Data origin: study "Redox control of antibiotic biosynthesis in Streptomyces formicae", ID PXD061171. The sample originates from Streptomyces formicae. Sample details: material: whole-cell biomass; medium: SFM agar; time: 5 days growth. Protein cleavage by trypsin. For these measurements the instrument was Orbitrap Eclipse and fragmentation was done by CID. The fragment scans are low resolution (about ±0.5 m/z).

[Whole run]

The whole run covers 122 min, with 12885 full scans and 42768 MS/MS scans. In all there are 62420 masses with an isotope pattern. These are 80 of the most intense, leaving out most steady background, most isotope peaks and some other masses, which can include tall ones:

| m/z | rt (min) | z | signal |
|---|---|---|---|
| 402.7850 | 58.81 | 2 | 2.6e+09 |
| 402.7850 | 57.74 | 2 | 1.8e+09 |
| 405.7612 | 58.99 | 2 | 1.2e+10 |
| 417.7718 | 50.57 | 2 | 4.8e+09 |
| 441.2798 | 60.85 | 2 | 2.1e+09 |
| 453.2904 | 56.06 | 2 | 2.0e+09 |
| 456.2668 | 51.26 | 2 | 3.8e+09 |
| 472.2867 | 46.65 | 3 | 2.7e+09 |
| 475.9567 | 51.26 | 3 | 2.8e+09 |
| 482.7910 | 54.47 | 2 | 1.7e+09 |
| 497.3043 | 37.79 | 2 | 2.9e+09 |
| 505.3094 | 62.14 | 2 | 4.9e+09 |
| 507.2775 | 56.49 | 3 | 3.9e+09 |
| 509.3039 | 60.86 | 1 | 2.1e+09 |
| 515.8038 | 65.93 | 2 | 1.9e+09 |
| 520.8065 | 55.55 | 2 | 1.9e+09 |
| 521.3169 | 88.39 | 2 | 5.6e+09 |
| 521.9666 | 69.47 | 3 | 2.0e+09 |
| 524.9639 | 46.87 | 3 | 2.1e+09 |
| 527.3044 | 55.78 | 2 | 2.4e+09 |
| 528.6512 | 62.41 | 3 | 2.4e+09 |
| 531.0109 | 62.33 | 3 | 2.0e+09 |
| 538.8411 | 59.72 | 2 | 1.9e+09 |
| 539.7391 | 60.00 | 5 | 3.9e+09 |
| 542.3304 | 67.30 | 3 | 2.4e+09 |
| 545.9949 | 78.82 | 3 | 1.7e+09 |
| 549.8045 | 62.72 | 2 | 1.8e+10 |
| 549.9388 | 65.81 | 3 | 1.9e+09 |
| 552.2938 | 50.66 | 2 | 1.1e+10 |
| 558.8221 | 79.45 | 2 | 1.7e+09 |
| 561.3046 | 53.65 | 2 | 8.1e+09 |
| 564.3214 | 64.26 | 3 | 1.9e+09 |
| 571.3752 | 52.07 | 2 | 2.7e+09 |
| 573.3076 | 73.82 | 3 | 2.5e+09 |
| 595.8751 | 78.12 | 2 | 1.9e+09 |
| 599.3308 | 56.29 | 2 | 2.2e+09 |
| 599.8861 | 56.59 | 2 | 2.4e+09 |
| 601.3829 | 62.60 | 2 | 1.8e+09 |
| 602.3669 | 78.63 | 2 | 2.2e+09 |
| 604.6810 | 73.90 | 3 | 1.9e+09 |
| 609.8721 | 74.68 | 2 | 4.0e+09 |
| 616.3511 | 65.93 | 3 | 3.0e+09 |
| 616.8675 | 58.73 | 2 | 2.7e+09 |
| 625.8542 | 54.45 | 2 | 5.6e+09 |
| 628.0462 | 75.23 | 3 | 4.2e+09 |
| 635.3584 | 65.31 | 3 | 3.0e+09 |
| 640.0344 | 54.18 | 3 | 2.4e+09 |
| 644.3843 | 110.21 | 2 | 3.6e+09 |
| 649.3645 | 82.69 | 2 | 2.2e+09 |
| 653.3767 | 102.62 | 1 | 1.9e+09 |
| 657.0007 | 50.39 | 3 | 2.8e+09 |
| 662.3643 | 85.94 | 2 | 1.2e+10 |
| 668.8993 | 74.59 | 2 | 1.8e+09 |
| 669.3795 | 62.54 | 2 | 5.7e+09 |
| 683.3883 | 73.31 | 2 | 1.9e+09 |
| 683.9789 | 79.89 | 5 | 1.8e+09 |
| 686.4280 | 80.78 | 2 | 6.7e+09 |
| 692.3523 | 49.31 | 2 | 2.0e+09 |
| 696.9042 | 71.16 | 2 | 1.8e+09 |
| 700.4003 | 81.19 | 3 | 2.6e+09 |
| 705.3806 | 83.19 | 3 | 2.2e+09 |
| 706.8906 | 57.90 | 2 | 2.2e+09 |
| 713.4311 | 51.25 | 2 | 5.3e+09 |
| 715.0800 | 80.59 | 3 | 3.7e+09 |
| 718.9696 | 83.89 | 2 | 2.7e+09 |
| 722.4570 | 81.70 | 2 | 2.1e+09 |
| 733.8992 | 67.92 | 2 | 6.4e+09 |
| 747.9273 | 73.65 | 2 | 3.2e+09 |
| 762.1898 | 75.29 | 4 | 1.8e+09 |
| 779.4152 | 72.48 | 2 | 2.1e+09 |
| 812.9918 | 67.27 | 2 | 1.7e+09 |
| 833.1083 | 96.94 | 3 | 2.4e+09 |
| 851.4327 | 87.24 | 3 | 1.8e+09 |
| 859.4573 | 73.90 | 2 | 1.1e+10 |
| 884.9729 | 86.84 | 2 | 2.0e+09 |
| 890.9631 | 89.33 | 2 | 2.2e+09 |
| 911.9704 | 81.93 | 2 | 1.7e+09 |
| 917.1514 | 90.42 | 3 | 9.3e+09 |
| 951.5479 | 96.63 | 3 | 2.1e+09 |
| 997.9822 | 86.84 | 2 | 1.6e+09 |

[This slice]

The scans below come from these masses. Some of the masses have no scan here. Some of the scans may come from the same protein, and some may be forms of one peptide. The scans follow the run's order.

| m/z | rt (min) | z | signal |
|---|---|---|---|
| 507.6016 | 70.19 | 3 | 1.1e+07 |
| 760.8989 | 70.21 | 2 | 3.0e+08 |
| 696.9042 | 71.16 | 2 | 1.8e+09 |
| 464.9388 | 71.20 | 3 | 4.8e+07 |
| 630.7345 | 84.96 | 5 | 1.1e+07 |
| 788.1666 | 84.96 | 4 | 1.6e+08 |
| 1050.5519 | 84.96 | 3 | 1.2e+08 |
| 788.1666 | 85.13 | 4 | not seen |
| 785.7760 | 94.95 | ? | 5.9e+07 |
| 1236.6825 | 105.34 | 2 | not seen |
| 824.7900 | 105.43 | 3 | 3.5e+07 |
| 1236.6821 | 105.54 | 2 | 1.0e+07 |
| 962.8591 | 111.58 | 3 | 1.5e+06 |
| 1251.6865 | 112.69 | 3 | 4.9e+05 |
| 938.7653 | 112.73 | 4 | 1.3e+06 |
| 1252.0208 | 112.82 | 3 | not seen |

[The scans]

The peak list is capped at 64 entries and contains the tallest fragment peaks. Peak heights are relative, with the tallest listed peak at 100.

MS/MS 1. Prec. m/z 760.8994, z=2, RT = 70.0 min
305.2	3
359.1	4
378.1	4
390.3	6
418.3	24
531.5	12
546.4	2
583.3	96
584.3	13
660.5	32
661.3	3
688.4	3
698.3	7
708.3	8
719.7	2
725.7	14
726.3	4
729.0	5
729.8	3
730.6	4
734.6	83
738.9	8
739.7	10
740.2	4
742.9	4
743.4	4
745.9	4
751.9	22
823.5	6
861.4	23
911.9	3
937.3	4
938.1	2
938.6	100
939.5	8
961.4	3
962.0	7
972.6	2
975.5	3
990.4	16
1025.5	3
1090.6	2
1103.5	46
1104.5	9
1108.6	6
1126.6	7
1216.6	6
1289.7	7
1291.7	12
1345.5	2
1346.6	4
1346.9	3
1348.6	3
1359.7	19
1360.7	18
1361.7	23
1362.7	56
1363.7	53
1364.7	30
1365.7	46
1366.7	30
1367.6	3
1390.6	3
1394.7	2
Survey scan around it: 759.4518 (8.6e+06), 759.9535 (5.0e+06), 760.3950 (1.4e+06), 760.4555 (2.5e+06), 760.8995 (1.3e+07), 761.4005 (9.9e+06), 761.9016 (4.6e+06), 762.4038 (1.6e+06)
Ion assignments:
  583.3 y5
  698.3 y6
  861.4 y7
  990.4 y8
  1103.5 y9
  418.3 b1
  531.5 b2
  660.5 b3
  823.5 b4
  938.6 b5
  1025.5 b6
  1126.6 b7
  1289.7 b8
  1346.6 b9
  378.1 y3-17
  972.6 y8-18
  1108.6 b7-18
  390.3 a1
  751.9 p-18^2+
  584.3 y5 iso1
  661.3 b3 iso1
  939.5 b5 iso1
  1104.5 y9 iso1
Best match: [TMTpro]-LLEYDSTYGR
Conf.: 99%

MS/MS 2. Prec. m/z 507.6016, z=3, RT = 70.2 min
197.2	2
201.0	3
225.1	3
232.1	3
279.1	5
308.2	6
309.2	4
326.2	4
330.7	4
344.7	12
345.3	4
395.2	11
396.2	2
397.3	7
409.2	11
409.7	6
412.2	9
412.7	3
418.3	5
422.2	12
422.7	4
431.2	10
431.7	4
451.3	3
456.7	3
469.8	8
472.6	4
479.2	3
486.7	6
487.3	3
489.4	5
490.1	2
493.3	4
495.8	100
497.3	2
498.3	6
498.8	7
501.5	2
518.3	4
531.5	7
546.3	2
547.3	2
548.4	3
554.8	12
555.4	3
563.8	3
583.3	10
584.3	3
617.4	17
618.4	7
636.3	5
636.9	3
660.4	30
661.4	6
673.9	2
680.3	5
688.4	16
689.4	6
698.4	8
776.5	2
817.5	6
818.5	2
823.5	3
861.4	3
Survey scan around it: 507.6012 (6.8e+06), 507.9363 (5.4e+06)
The same neutral mass as scan 1, at another charge and at about the same time. The peaks in common include scan 1's b1, b2, b3, b4, y5, y6 and y7.
Ion assignments:
  232.1 y2
  395.2 y3
  583.3 y5
  698.4 y6
  861.4 y7
  431.2 y7^2+
  495.8 y8^2+
  418.3 b1
  531.5 b2
  660.4 b3
  823.5 b4
  412.2 b4^2+
  469.8 b5^2+
  422.2 y7-18^2+
  554.8 b7-18^2+
  396.2 y3 iso1
  584.3 y5 iso1
  661.4 b3 iso1
Best match: [TMTpro]-LLEYDSTYGR
Conf.: 99%

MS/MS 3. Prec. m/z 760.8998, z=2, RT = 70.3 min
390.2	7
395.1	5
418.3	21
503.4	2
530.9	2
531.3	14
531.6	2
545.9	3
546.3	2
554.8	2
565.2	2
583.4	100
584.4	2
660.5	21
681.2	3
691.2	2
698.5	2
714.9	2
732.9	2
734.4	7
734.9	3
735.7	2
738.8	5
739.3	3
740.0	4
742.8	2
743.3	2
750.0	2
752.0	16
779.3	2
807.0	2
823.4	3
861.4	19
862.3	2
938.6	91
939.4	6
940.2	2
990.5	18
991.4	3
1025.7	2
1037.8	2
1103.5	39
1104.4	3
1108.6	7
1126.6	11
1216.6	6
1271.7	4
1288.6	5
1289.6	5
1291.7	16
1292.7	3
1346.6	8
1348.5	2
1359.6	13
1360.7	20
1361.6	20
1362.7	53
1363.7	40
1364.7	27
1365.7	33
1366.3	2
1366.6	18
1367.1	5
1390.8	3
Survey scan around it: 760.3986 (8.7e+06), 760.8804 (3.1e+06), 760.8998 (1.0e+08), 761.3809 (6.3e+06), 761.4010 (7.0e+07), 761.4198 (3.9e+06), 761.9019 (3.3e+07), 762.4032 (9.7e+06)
Same precursor as scan 1 and at about the same time. Recurring here: scan 1's b6, b7, b9, y5, y6, y7, y8 and y9.
Ion assignments:
  583.4 y5
  698.5 y6
  861.4 y7
  990.5 y8
  1103.5 y9
  418.3 b1
  531.3 b2
  660.5 b3
  823.4 b4
  938.6 b5
  1025.7 b6
  1126.6 b7
  1346.6 b9
  681.2 y6-17
  1108.6 b7-18
  1271.7 b8-18
  503.4 a2
  752.0 p-18^2+
  584.4 y5 iso1
  862.3 y7 iso1
  939.4 b5 iso1
  991.4 y8 iso1
  1104.4 y9 iso1
Best match: [TMTpro]-LLEYDSTYGR
Conf.: 99%

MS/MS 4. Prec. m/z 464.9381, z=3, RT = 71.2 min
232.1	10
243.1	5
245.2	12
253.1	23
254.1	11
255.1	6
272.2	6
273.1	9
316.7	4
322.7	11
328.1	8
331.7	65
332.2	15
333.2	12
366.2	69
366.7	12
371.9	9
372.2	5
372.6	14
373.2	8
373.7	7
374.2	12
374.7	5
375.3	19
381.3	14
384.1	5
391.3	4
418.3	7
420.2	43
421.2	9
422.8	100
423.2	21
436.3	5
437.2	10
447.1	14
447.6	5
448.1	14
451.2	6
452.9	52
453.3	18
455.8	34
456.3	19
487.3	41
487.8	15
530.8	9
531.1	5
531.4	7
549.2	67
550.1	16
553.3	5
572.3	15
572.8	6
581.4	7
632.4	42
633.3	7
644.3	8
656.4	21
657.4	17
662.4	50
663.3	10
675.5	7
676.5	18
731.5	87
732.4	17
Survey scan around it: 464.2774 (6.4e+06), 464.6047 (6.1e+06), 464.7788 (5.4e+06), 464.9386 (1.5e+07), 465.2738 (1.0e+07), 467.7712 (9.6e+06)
Ion assignments:
  232.1 y2
  333.2 y3
  420.2 y4
  549.2 y5
  662.4 y6
  331.7 y6^2+
  381.3 y7^2+
  632.4 b3
  731.5 b4
  422.8 b5^2+
  487.3 b6^2+
  530.8 b7^2+
  581.4 b8^2+
  572.3 b8-18^2+
  421.2 y4 iso1
  550.1 y5 iso1
  633.3 b3 iso1
  663.3 y6 iso1
  732.4 b4 iso1
Best match: [TMTpro]-VDIVIESTGR
Conf.: 99%

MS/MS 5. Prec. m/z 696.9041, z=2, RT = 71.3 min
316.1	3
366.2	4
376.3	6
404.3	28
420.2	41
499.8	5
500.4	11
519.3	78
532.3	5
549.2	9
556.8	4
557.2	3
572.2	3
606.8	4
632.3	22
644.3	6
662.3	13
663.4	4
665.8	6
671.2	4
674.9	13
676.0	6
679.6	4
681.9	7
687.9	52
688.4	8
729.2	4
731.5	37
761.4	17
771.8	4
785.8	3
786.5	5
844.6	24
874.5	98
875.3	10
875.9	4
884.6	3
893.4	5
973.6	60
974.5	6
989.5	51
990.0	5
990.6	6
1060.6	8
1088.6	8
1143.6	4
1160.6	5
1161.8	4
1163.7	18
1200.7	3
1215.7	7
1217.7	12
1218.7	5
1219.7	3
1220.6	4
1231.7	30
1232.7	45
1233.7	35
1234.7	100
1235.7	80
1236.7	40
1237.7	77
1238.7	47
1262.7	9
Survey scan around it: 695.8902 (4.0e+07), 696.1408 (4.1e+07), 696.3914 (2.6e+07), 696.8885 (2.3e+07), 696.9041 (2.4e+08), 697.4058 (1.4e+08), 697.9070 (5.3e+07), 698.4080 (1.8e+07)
The same neutral mass as scan 4, in a different charge state and at about the same time. Shared peaks include that scan's b3, b4, y4, y5 and y6.
Ion assignments:
  420.2 y4
  549.2 y5
  662.3 y6
  761.4 y7
  874.5 y8
  989.5 y9
  404.3 b1
  519.3 b2
  632.3 b3
  731.5 b4
  844.6 b5
  973.6 b6
  1060.6 b7
  1218.7 b9
  316.1 y3-17
  532.3 y5-17
  644.3 y6-18
  1143.6 b8-18
  1200.7 b9-18
  376.3 a1
  687.9 p-18^2+
  663.4 y6 iso1
  974.5 b6 iso1
  1219.7 b9 iso1
Best match: [TMTpro]-VDIVIESTGR
Conf.: 99%

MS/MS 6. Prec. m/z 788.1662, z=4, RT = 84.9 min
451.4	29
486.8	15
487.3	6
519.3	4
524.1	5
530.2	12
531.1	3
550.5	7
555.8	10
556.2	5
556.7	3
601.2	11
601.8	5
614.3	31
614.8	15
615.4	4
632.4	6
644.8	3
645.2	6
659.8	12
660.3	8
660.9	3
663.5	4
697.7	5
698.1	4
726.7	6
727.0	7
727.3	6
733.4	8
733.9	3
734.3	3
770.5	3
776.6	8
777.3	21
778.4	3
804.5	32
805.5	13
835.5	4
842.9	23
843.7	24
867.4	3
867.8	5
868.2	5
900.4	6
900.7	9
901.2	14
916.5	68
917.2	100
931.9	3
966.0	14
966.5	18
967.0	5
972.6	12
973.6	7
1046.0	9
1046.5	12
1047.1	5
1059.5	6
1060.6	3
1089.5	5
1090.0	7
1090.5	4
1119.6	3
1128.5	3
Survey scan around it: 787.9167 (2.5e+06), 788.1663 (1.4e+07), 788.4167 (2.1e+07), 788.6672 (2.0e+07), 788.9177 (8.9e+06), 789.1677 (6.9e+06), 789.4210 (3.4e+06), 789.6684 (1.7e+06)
Ion assignments:
  451.4 y1
  550.5 y2
  663.5 y3
  835.5 y5
  842.9 y13^2+
  916.5 y14^2+
  966.5 y15^2+
  519.3 b2
  632.4 b3
  804.5 b5
  614.3 b3-18
  486.8 y6^2+ or b7^2+
  972.6 y6 or b7
  1046.0 b17^2+ or y16^2+
  805.5 b5 iso1
Best match: [TMTpro]-DVIGDPASC[Carbamidomethyl]VFDPALTQSHGDLVK[TMTpro]
Conf.: 99%

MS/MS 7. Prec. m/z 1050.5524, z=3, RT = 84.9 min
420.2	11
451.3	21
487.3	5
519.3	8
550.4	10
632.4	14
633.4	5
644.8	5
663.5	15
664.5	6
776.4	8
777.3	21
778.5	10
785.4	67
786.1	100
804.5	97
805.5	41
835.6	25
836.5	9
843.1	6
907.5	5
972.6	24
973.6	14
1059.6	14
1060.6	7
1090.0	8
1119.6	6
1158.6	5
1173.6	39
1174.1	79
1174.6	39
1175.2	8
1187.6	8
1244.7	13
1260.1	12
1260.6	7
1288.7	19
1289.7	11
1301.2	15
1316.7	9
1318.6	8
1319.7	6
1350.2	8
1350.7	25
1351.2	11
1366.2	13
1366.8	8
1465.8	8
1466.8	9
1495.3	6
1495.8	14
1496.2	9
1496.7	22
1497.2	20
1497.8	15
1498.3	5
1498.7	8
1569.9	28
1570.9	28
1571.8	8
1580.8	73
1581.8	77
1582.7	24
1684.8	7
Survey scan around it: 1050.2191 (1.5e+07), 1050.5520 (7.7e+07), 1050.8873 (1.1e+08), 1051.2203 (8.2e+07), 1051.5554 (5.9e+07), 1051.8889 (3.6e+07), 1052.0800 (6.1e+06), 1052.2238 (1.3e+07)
Same neutral mass as scan 6, in a different charge state and at about the same time. Recurring here: that scan's b2, b3, b5, y1, y2, y3, y5 and y13^2+.
Ion assignments:
  451.3 y1
  550.4 y2
  663.5 y3
  835.6 y5
  1187.6 y8
  1288.7 y9
  644.8 y9^2+
  1569.9 y12
  785.4 y12^2+
  843.1 y13^2+
  1174.1 y19^2+
  1260.1 y21^2+
  1316.7 y22^2+
  1366.2 y23^2+
  420.2 b1
  519.3 b2
  632.4 b3
  804.5 b5
  1318.6 b10
  1465.8 b11
  1580.8 b12
  1158.6 b19^2+
  1350.2 b23^2+
  907.5 y14-18^2+
  972.6 y6 or b7
  1059.6 y7 or b8
  1090.0 y17^2+ or b18^2+
  633.4 b3 iso1
  664.5 y3 iso1
  805.5 b5 iso1
  836.5 y5 iso1
  1289.7 y9 iso1
  1319.7 b10 iso1
  1466.8 b11 iso1
  1570.9 y12 iso1
  1581.8 b12 iso1
Best match: [TMTpro]-DVIGDPASC[Carbamidomethyl]VFDPALTQSHGDLVK[TMTpro]
Conf.: 99%

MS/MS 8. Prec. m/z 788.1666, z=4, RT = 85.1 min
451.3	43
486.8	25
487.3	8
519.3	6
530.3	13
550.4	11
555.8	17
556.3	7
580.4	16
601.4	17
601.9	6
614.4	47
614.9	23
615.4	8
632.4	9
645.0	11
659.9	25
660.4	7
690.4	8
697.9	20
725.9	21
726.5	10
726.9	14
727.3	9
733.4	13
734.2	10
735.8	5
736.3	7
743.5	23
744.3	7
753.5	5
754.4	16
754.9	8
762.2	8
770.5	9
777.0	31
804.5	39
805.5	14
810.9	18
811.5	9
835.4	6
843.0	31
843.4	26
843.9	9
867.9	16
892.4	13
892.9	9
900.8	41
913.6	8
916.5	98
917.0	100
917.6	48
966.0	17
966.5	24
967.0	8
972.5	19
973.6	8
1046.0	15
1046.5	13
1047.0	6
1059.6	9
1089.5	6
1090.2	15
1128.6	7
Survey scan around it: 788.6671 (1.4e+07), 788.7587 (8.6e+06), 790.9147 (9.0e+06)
Same precursor as scan 6 and at about the same time. Shared peaks include that scan's b3, b5, y1, y2, y5, y13^2+, y14^2+ and y15^2+.
Ion assignments:
  451.3 y1
  550.4 y2
  835.4 y5
  843.0 y13^2+
  917.0 y14^2+
  966.5 y15^2+
  519.3 b2
  632.4 b3
  804.5 b5
  614.4 b3-18
  486.8 y6^2+ or b7^2+
  530.3 y7^2+ or b8^2+
  972.5 y6 or b7
  1046.0 y16^2+ or b17^2+
  1059.6 y7 or b8
  805.5 b5 iso1
Best match: [TMTpro]-DVIGDPASC[Carbamidomethyl]VFDPALTQSHGDLVK[TMTpro]
Conf.: 99%

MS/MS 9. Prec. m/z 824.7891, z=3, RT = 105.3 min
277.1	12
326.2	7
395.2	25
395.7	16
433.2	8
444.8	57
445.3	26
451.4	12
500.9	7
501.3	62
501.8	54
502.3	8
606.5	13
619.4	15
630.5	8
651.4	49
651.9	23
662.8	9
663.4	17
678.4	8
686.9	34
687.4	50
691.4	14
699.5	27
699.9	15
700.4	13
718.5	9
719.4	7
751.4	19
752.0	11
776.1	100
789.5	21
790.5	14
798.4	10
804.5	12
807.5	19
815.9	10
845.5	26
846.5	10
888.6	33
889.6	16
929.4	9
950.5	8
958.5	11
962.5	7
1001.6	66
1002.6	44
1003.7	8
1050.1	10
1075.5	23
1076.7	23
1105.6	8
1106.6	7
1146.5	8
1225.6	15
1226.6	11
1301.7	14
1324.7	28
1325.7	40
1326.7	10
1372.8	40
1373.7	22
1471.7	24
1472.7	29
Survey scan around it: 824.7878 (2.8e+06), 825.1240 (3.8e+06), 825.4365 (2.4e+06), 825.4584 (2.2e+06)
Ion assignments:
  651.4 y5
  1075.5 y9
  1146.5 y10
  1471.7 y13
  619.4 b4
  718.5 b5
  789.5 b6
  395.2 b6^2+
  888.6 b7
  444.8 b7^2+
  1001.6 b8
  501.3 b8^2+
  606.5 b10^2+
  699.5 b12^2+
  1050.1 b18^2+
  445.3 b2-18
  790.5 b6 iso1
  889.6 b7 iso1
  1002.6 b8 iso1
Best match: [TMTpro]-SAVGVAVLPLDAPVEVEFQVE
Conf.: 90%

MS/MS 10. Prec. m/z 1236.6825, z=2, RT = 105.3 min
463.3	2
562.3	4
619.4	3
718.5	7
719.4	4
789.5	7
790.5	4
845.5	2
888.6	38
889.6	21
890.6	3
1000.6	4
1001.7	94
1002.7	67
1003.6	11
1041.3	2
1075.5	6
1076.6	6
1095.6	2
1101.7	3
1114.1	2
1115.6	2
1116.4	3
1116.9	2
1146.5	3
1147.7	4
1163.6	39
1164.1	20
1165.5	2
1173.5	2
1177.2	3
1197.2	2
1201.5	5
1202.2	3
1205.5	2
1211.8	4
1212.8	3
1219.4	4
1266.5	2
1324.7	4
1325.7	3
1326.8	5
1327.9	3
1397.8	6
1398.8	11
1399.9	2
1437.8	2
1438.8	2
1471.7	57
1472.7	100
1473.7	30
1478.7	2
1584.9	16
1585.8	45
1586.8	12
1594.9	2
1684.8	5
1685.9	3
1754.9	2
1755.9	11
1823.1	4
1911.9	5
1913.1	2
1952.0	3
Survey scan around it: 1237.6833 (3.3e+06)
The same neutral mass as scan 9, at another charge and at about the same time. Recurring here: scan 9's b4, b5, b6, b7, b8, y9, y10 and y13.
Ion assignments:
  1075.5 y9
  1146.5 y10
  1471.7 y13
  1584.9 y14
  1754.9 y16
  463.3 b2
  562.3 b3
  619.4 b4
  718.5 b5
  789.5 b6
  888.6 b7
  1001.7 b8
  1211.8 b10
  1326.8 b11
  1397.8 b12
  719.4 b5 iso1
  790.5 b6 iso1
  889.6 b7 iso1
  1002.7 b8 iso1
  1212.8 b10 iso1
  1327.9 b11 iso1
Best match: [TMTpro]-SAVGVAVLPLDAPVEVEFQVE
Conf.: 99%

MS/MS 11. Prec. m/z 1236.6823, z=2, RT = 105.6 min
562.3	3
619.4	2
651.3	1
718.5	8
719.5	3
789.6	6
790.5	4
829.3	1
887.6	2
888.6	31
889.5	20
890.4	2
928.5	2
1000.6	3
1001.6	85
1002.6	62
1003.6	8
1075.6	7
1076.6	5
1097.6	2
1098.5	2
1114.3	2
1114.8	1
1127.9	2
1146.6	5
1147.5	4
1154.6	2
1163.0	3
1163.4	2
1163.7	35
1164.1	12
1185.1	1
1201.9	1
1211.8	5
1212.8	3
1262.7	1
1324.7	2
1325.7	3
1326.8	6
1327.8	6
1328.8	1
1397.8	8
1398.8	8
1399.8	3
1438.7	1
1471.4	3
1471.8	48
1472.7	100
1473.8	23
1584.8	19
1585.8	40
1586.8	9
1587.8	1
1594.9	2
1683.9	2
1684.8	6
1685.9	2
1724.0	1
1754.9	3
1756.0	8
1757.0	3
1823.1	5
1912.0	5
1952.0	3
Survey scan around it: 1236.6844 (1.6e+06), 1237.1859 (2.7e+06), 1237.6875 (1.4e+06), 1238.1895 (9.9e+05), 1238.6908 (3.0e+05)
The same precursor as scan 10 and at about the same time. Shared peaks include that scan's b10, b11, b12, y9, y10, y13, y14 and y16.
Ion assignments:
  651.3 y5
  1075.6 y9
  1146.6 y10
  1471.8 y13
  1584.8 y14
  1754.9 y16
  562.3 b3
  619.4 b4
  718.5 b5
  789.6 b6
  888.6 b7
  1001.6 b8
  1211.8 b10
  1326.8 b11
  1397.8 b12
  719.5 b5 iso1
  790.5 b6 iso1
  889.5 b7 iso1
  1002.6 b8 iso1
  1076.6 y9 iso1
  1212.8 b10 iso1
  1327.8 b11 iso1
  1398.8 b12 iso1
Best match: [TMTpro]-SAVGVAVLPLDAPVEVEFQVE
Conf.: 99%

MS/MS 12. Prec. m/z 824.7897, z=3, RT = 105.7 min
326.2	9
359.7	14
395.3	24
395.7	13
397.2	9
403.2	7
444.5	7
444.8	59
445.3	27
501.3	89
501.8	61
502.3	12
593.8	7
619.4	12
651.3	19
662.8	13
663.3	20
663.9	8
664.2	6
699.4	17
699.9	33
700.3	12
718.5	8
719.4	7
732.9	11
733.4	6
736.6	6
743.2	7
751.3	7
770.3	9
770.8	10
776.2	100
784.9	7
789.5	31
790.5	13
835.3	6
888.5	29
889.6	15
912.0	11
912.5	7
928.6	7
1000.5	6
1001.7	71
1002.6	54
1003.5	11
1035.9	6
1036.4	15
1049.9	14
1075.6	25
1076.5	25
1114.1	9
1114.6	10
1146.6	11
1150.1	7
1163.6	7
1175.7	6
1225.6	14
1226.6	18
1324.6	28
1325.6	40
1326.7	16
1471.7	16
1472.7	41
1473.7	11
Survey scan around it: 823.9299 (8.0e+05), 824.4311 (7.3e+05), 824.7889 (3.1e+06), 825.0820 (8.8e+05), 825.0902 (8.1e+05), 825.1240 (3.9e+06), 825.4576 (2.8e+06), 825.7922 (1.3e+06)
The same precursor as scan 9 and at about the same time. Shared peaks include that scan's b8, b8^2+, b12^2+, b18^2+, y5, y9, y10 and y13.
Ion assignments:
  651.3 y5
  1075.6 y9
  1146.6 y10
  1471.7 y13
  619.4 b4
  718.5 b5
  359.7 b5^2+
  789.5 b6
  395.3 b6^2+
  888.5 b7
  444.8 b7^2+
  1001.7 b8
  501.3 b8^2+
  699.9 b12^2+
  912.0 b16^2+
  1049.9 b18^2+
  1114.1 b19^2+
  1163.6 b20^2+
  733.4 y6-17
  445.3 b2-18
  790.5 b6 iso1
  889.6 b7 iso1
  1002.6 b8 iso1
Best match: [TMTpro]-SAVGVAVLPLDAPVEVEFQVE
Conf.: 90%

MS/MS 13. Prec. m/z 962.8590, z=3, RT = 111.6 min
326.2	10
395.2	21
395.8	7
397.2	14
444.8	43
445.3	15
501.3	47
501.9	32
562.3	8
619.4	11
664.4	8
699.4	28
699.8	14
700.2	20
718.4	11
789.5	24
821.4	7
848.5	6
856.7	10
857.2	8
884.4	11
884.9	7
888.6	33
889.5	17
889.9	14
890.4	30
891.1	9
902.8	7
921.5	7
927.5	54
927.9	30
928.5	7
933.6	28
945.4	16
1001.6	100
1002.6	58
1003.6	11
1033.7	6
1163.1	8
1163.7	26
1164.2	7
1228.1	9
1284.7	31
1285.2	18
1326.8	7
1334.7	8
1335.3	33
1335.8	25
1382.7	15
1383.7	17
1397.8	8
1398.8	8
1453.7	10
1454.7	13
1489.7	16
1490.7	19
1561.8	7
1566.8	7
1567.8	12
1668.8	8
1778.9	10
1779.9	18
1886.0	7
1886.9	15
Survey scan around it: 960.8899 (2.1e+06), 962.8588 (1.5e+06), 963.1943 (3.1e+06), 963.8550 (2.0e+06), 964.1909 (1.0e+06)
Compared with scan 10, this peptide measures about 414.20 Da heavier. Recurring here: that scan's b4, b5, b7, b8, b11 and b12. Moved by the same mass: scan 10's y9 to 1489.7 (y13 here), y13 to 1886.0 (y17 here).
Ion assignments:
  1489.7 y13
  1886.0 y17
  619.4 b4
  718.4 b5
  395.2 b6^2+
  888.6 b7
  444.8 b7^2+
  1001.6 b8
  501.3 b8^2+
  1326.8 b11
  1397.8 b12
  699.4 b12^2+
  1163.1 b20^2+
  1228.1 b21^2+
  1284.7 b22^2+
  1334.7 b23^2+
  445.3 b2-18
  902.8 b16-18^2+
  789.5 b6 or y7
  889.5 b7 iso1
  1002.6 b8 iso1
  1398.8 b12 iso1
Best match: [TMTpro]-SAVGVAVLPLDAPVEVEFQVELTEA
Conf.: 90%

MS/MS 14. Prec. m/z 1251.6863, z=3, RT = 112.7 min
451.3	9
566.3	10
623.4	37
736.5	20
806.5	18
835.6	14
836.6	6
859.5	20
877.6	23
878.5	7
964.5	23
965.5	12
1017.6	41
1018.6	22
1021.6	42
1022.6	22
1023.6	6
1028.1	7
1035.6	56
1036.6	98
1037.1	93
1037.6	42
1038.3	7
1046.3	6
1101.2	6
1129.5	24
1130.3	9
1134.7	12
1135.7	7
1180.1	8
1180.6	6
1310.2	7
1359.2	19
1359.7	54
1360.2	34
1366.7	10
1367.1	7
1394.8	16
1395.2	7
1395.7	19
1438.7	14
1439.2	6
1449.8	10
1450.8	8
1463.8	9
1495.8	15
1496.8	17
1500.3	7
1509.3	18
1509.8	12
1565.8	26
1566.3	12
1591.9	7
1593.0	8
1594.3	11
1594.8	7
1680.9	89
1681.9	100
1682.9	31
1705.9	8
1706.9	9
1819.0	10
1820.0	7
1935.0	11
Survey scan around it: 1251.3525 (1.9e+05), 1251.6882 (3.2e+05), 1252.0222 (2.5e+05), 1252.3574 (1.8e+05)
Ion assignments:
  451.3 y1
  566.3 y2
  623.4 y3
  736.5 y4
  835.6 y5
  964.5 y6
  1021.6 y7
  1134.7 y8
  1463.8 y11
  1591.9 y13
  1037.1 y18^2+
  1129.5 y20^2+
  1359.7 y24^2+
  1438.7 y26^2+
  806.5 b5
  877.6 b6
  1035.6 b8
  1394.8 b11
  1495.8 b12
  1680.9 b14
  1310.2 b24^2+
  1366.7 b25^2+
  1509.3 b28^2+
  1565.8 b29^2+
  1594.3 b30^2+
  1028.1 y18-18^2+
  859.5 b6-18
  1017.6 b8-18
  1500.3 b28-18^2+
  1180.1 y21^2+ or b22-18^2+
  836.6 y5 iso1
  878.5 b6 iso1
  965.5 y6 iso1
  1018.6 b8-18 iso1
  1022.6 y7 iso1
  1135.7 y8 iso1
  1496.8 b12 iso1
  1593.0 y13 iso1
  1681.9 b14 iso1
Best match: [TMTpro]-VVGFVASAPDFTGQPGVIN[Deamidated]GASELLGEVLGDK[TMTpro]
Conf.: 80%
Not ruled out: [TMTpro]-VVGFVASAPDFTGQ[Deamidated]PGVINGASELLGEVLGDK[TMTpro] [10%]

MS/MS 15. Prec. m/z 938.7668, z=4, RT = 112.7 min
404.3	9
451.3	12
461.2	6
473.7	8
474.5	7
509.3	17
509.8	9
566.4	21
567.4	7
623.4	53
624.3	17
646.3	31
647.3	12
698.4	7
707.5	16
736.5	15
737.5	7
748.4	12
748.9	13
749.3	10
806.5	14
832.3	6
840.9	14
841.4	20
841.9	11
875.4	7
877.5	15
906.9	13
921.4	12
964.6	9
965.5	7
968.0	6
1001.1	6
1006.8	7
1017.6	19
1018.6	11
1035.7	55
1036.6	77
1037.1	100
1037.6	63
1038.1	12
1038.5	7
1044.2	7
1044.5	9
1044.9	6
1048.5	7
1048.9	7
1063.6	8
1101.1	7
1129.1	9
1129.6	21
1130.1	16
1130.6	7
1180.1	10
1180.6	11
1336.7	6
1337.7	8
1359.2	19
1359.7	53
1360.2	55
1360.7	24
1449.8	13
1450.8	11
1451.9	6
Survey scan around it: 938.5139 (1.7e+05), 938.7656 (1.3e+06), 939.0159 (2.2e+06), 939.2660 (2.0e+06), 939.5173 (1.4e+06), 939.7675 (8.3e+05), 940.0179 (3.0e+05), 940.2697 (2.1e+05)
Ion assignments:
  451.3 y1
  566.4 y2
  623.4 y3
  736.5 y4
  1037.1 y18^2+
  1129.6 y20^2+
  1359.7 y24^2+
  404.3 b1
  707.5 b4
  806.5 b5
  877.5 b6
  1035.7 b8
  748.4 b12^2+
  1017.6 b8-18
  964.6 y6 or b7
  567.4 y2 iso1
  624.3 y3 iso1
  737.5 y4 iso1
  1018.6 b8-18 iso1
Best match: [TMTpro]-VVGFVASAPDFTGQPGVINGASELLGEVLGDK[TMTpro]
Conf.: 99%

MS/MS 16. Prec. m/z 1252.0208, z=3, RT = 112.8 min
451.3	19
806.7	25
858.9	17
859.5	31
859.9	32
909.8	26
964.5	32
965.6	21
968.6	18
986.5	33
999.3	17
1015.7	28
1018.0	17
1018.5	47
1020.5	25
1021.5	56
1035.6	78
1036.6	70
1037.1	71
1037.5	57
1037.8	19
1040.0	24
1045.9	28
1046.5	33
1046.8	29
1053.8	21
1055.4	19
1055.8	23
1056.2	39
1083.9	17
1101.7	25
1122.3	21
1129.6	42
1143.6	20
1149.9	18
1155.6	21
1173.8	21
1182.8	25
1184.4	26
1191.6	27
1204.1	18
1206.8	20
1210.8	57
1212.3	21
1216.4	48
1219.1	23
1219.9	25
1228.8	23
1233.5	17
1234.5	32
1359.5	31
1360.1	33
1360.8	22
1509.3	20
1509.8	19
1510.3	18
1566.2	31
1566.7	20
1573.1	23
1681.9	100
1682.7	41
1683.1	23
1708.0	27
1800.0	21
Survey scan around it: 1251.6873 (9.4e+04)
Ion assignments:
  451.3 y1
  1021.5 y7
  1129.6 y20^2+
  1359.5 y24^2+
  1035.6 b8
  859.5 b6-18
  964.5 y6 or b7
Best match: [TMTpro]-VVGFVASAPDFTGQPGVINGASELLGEVLGDK[TMTpro] selected as M+2
Conf.: 55%
Not ruled out: [TMTpro]-VVGFVASAPDFTGQPGVIN[Deamidated]GASELLGEVLGDK[TMTpro] selected as M+1 [20%]; something else [25%]

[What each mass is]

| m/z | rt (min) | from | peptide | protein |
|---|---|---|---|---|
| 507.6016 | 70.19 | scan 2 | [TMTpro]-LLEYDSTYGR | NAD-dependent glyceraldehyde-3-phosphate dehydrogenase (A0A291QL37) |
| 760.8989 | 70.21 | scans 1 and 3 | [TMTpro]-LLEYDSTYGR | NAD-dependent glyceraldehyde-3-phosphate dehydrogenase (A0A291QL37) |
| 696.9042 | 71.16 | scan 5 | [TMTpro]-VDIVIESTGR | NAD-dependent glyceraldehyde-3-phosphate dehydrogenase (A0A291QL37) |
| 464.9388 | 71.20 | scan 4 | [TMTpro]-VDIVIESTGR | NAD-dependent glyceraldehyde-3-phosphate dehydrogenase (A0A291QL37) |
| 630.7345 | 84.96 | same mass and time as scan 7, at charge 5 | [TMTpro]-DVIGDPASC[Carbamidomethyl]VFDPALTQSHGDLVK[TMTpro] | NAD-dependent glyceraldehyde-3-phosphate dehydrogenase (A0A291QL37) |
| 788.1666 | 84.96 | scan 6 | [TMTpro]-DVIGDPASC[Carbamidomethyl]VFDPALTQSHGDLVK[TMTpro] | NAD-dependent glyceraldehyde-3-phosphate dehydrogenase (A0A291QL37) |
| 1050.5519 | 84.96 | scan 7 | [TMTpro]-DVIGDPASC[Carbamidomethyl]VFDPALTQSHGDLVK[TMTpro] | NAD-dependent glyceraldehyde-3-phosphate dehydrogenase (A0A291QL37) |
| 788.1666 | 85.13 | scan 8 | [TMTpro]-DVIGDPASC[Carbamidomethyl]VFDPALTQSHGDLVK[TMTpro] | NAD-dependent glyceraldehyde-3-phosphate dehydrogenase (A0A291QL37) |
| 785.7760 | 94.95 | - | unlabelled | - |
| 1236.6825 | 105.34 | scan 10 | [TMTpro]-SAVGVAVLPLDAPVEVEFQVE | Endoribonuclease L-PSP/chorismate mutase-like domain-containing protein (A0A291QD08) |
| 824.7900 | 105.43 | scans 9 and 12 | [TMTpro]-SAVGVAVLPLDAPVEVEFQVE | Endoribonuclease L-PSP/chorismate mutase-like domain-containing protein (A0A291QD08) |
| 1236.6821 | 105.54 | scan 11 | [TMTpro]-SAVGVAVLPLDAPVEVEFQVE | Endoribonuclease L-PSP/chorismate mutase-like domain-containing protein (A0A291QD08) |
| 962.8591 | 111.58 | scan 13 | [TMTpro]-SAVGVAVLPLDAPVEVEFQVELTEA | Endoribonuclease L-PSP/chorismate mutase-like domain-containing protein (A0A291QD08) |
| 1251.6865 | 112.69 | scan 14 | [TMTpro]-VVGFVASAPDFTGQPGVIN[Deamidated]GASELLGEVLGDK[TMTpro] (uncertain) | Endoribonuclease L-PSP/chorismate mutase-like domain-containing protein (A0A291QD08) |
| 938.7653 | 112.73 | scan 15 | [TMTpro]-VVGFVASAPDFTGQPGVINGASELLGEVLGDK[TMTpro] | Endoribonuclease L-PSP/chorismate mutase-like domain-containing protein (A0A291QD08) |
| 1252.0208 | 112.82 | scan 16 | [TMTpro]-VVGFVASAPDFTGQPGVINGASELLGEVLGDK[TMTpro] selected as M+2 (uncertain) | Endoribonuclease L-PSP/chorismate mutase-like domain-containing protein (A0A291QD08), if the peptide is right |

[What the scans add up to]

- Scans 1, 2, 3, 4, 5, 6, 7 and 8: 3 peptides of NAD-dependent glyceraldehyde-3-phosphate dehydrogenase (KY5_7208, A0A291QL37). These scans cover residues 47-56, 93-102 and 287-310 of its 336 residues.
- Scans 9, 10, 11, 12, 13, 14 and 15: 3 peptides of Endoribonuclease L-PSP/chorismate mutase-like domain-containing protein (KY5_4335, A0A291QD08). These scans cover residues 95-126 and 132-156 of its 156 residues. Scan 16 may belong here too.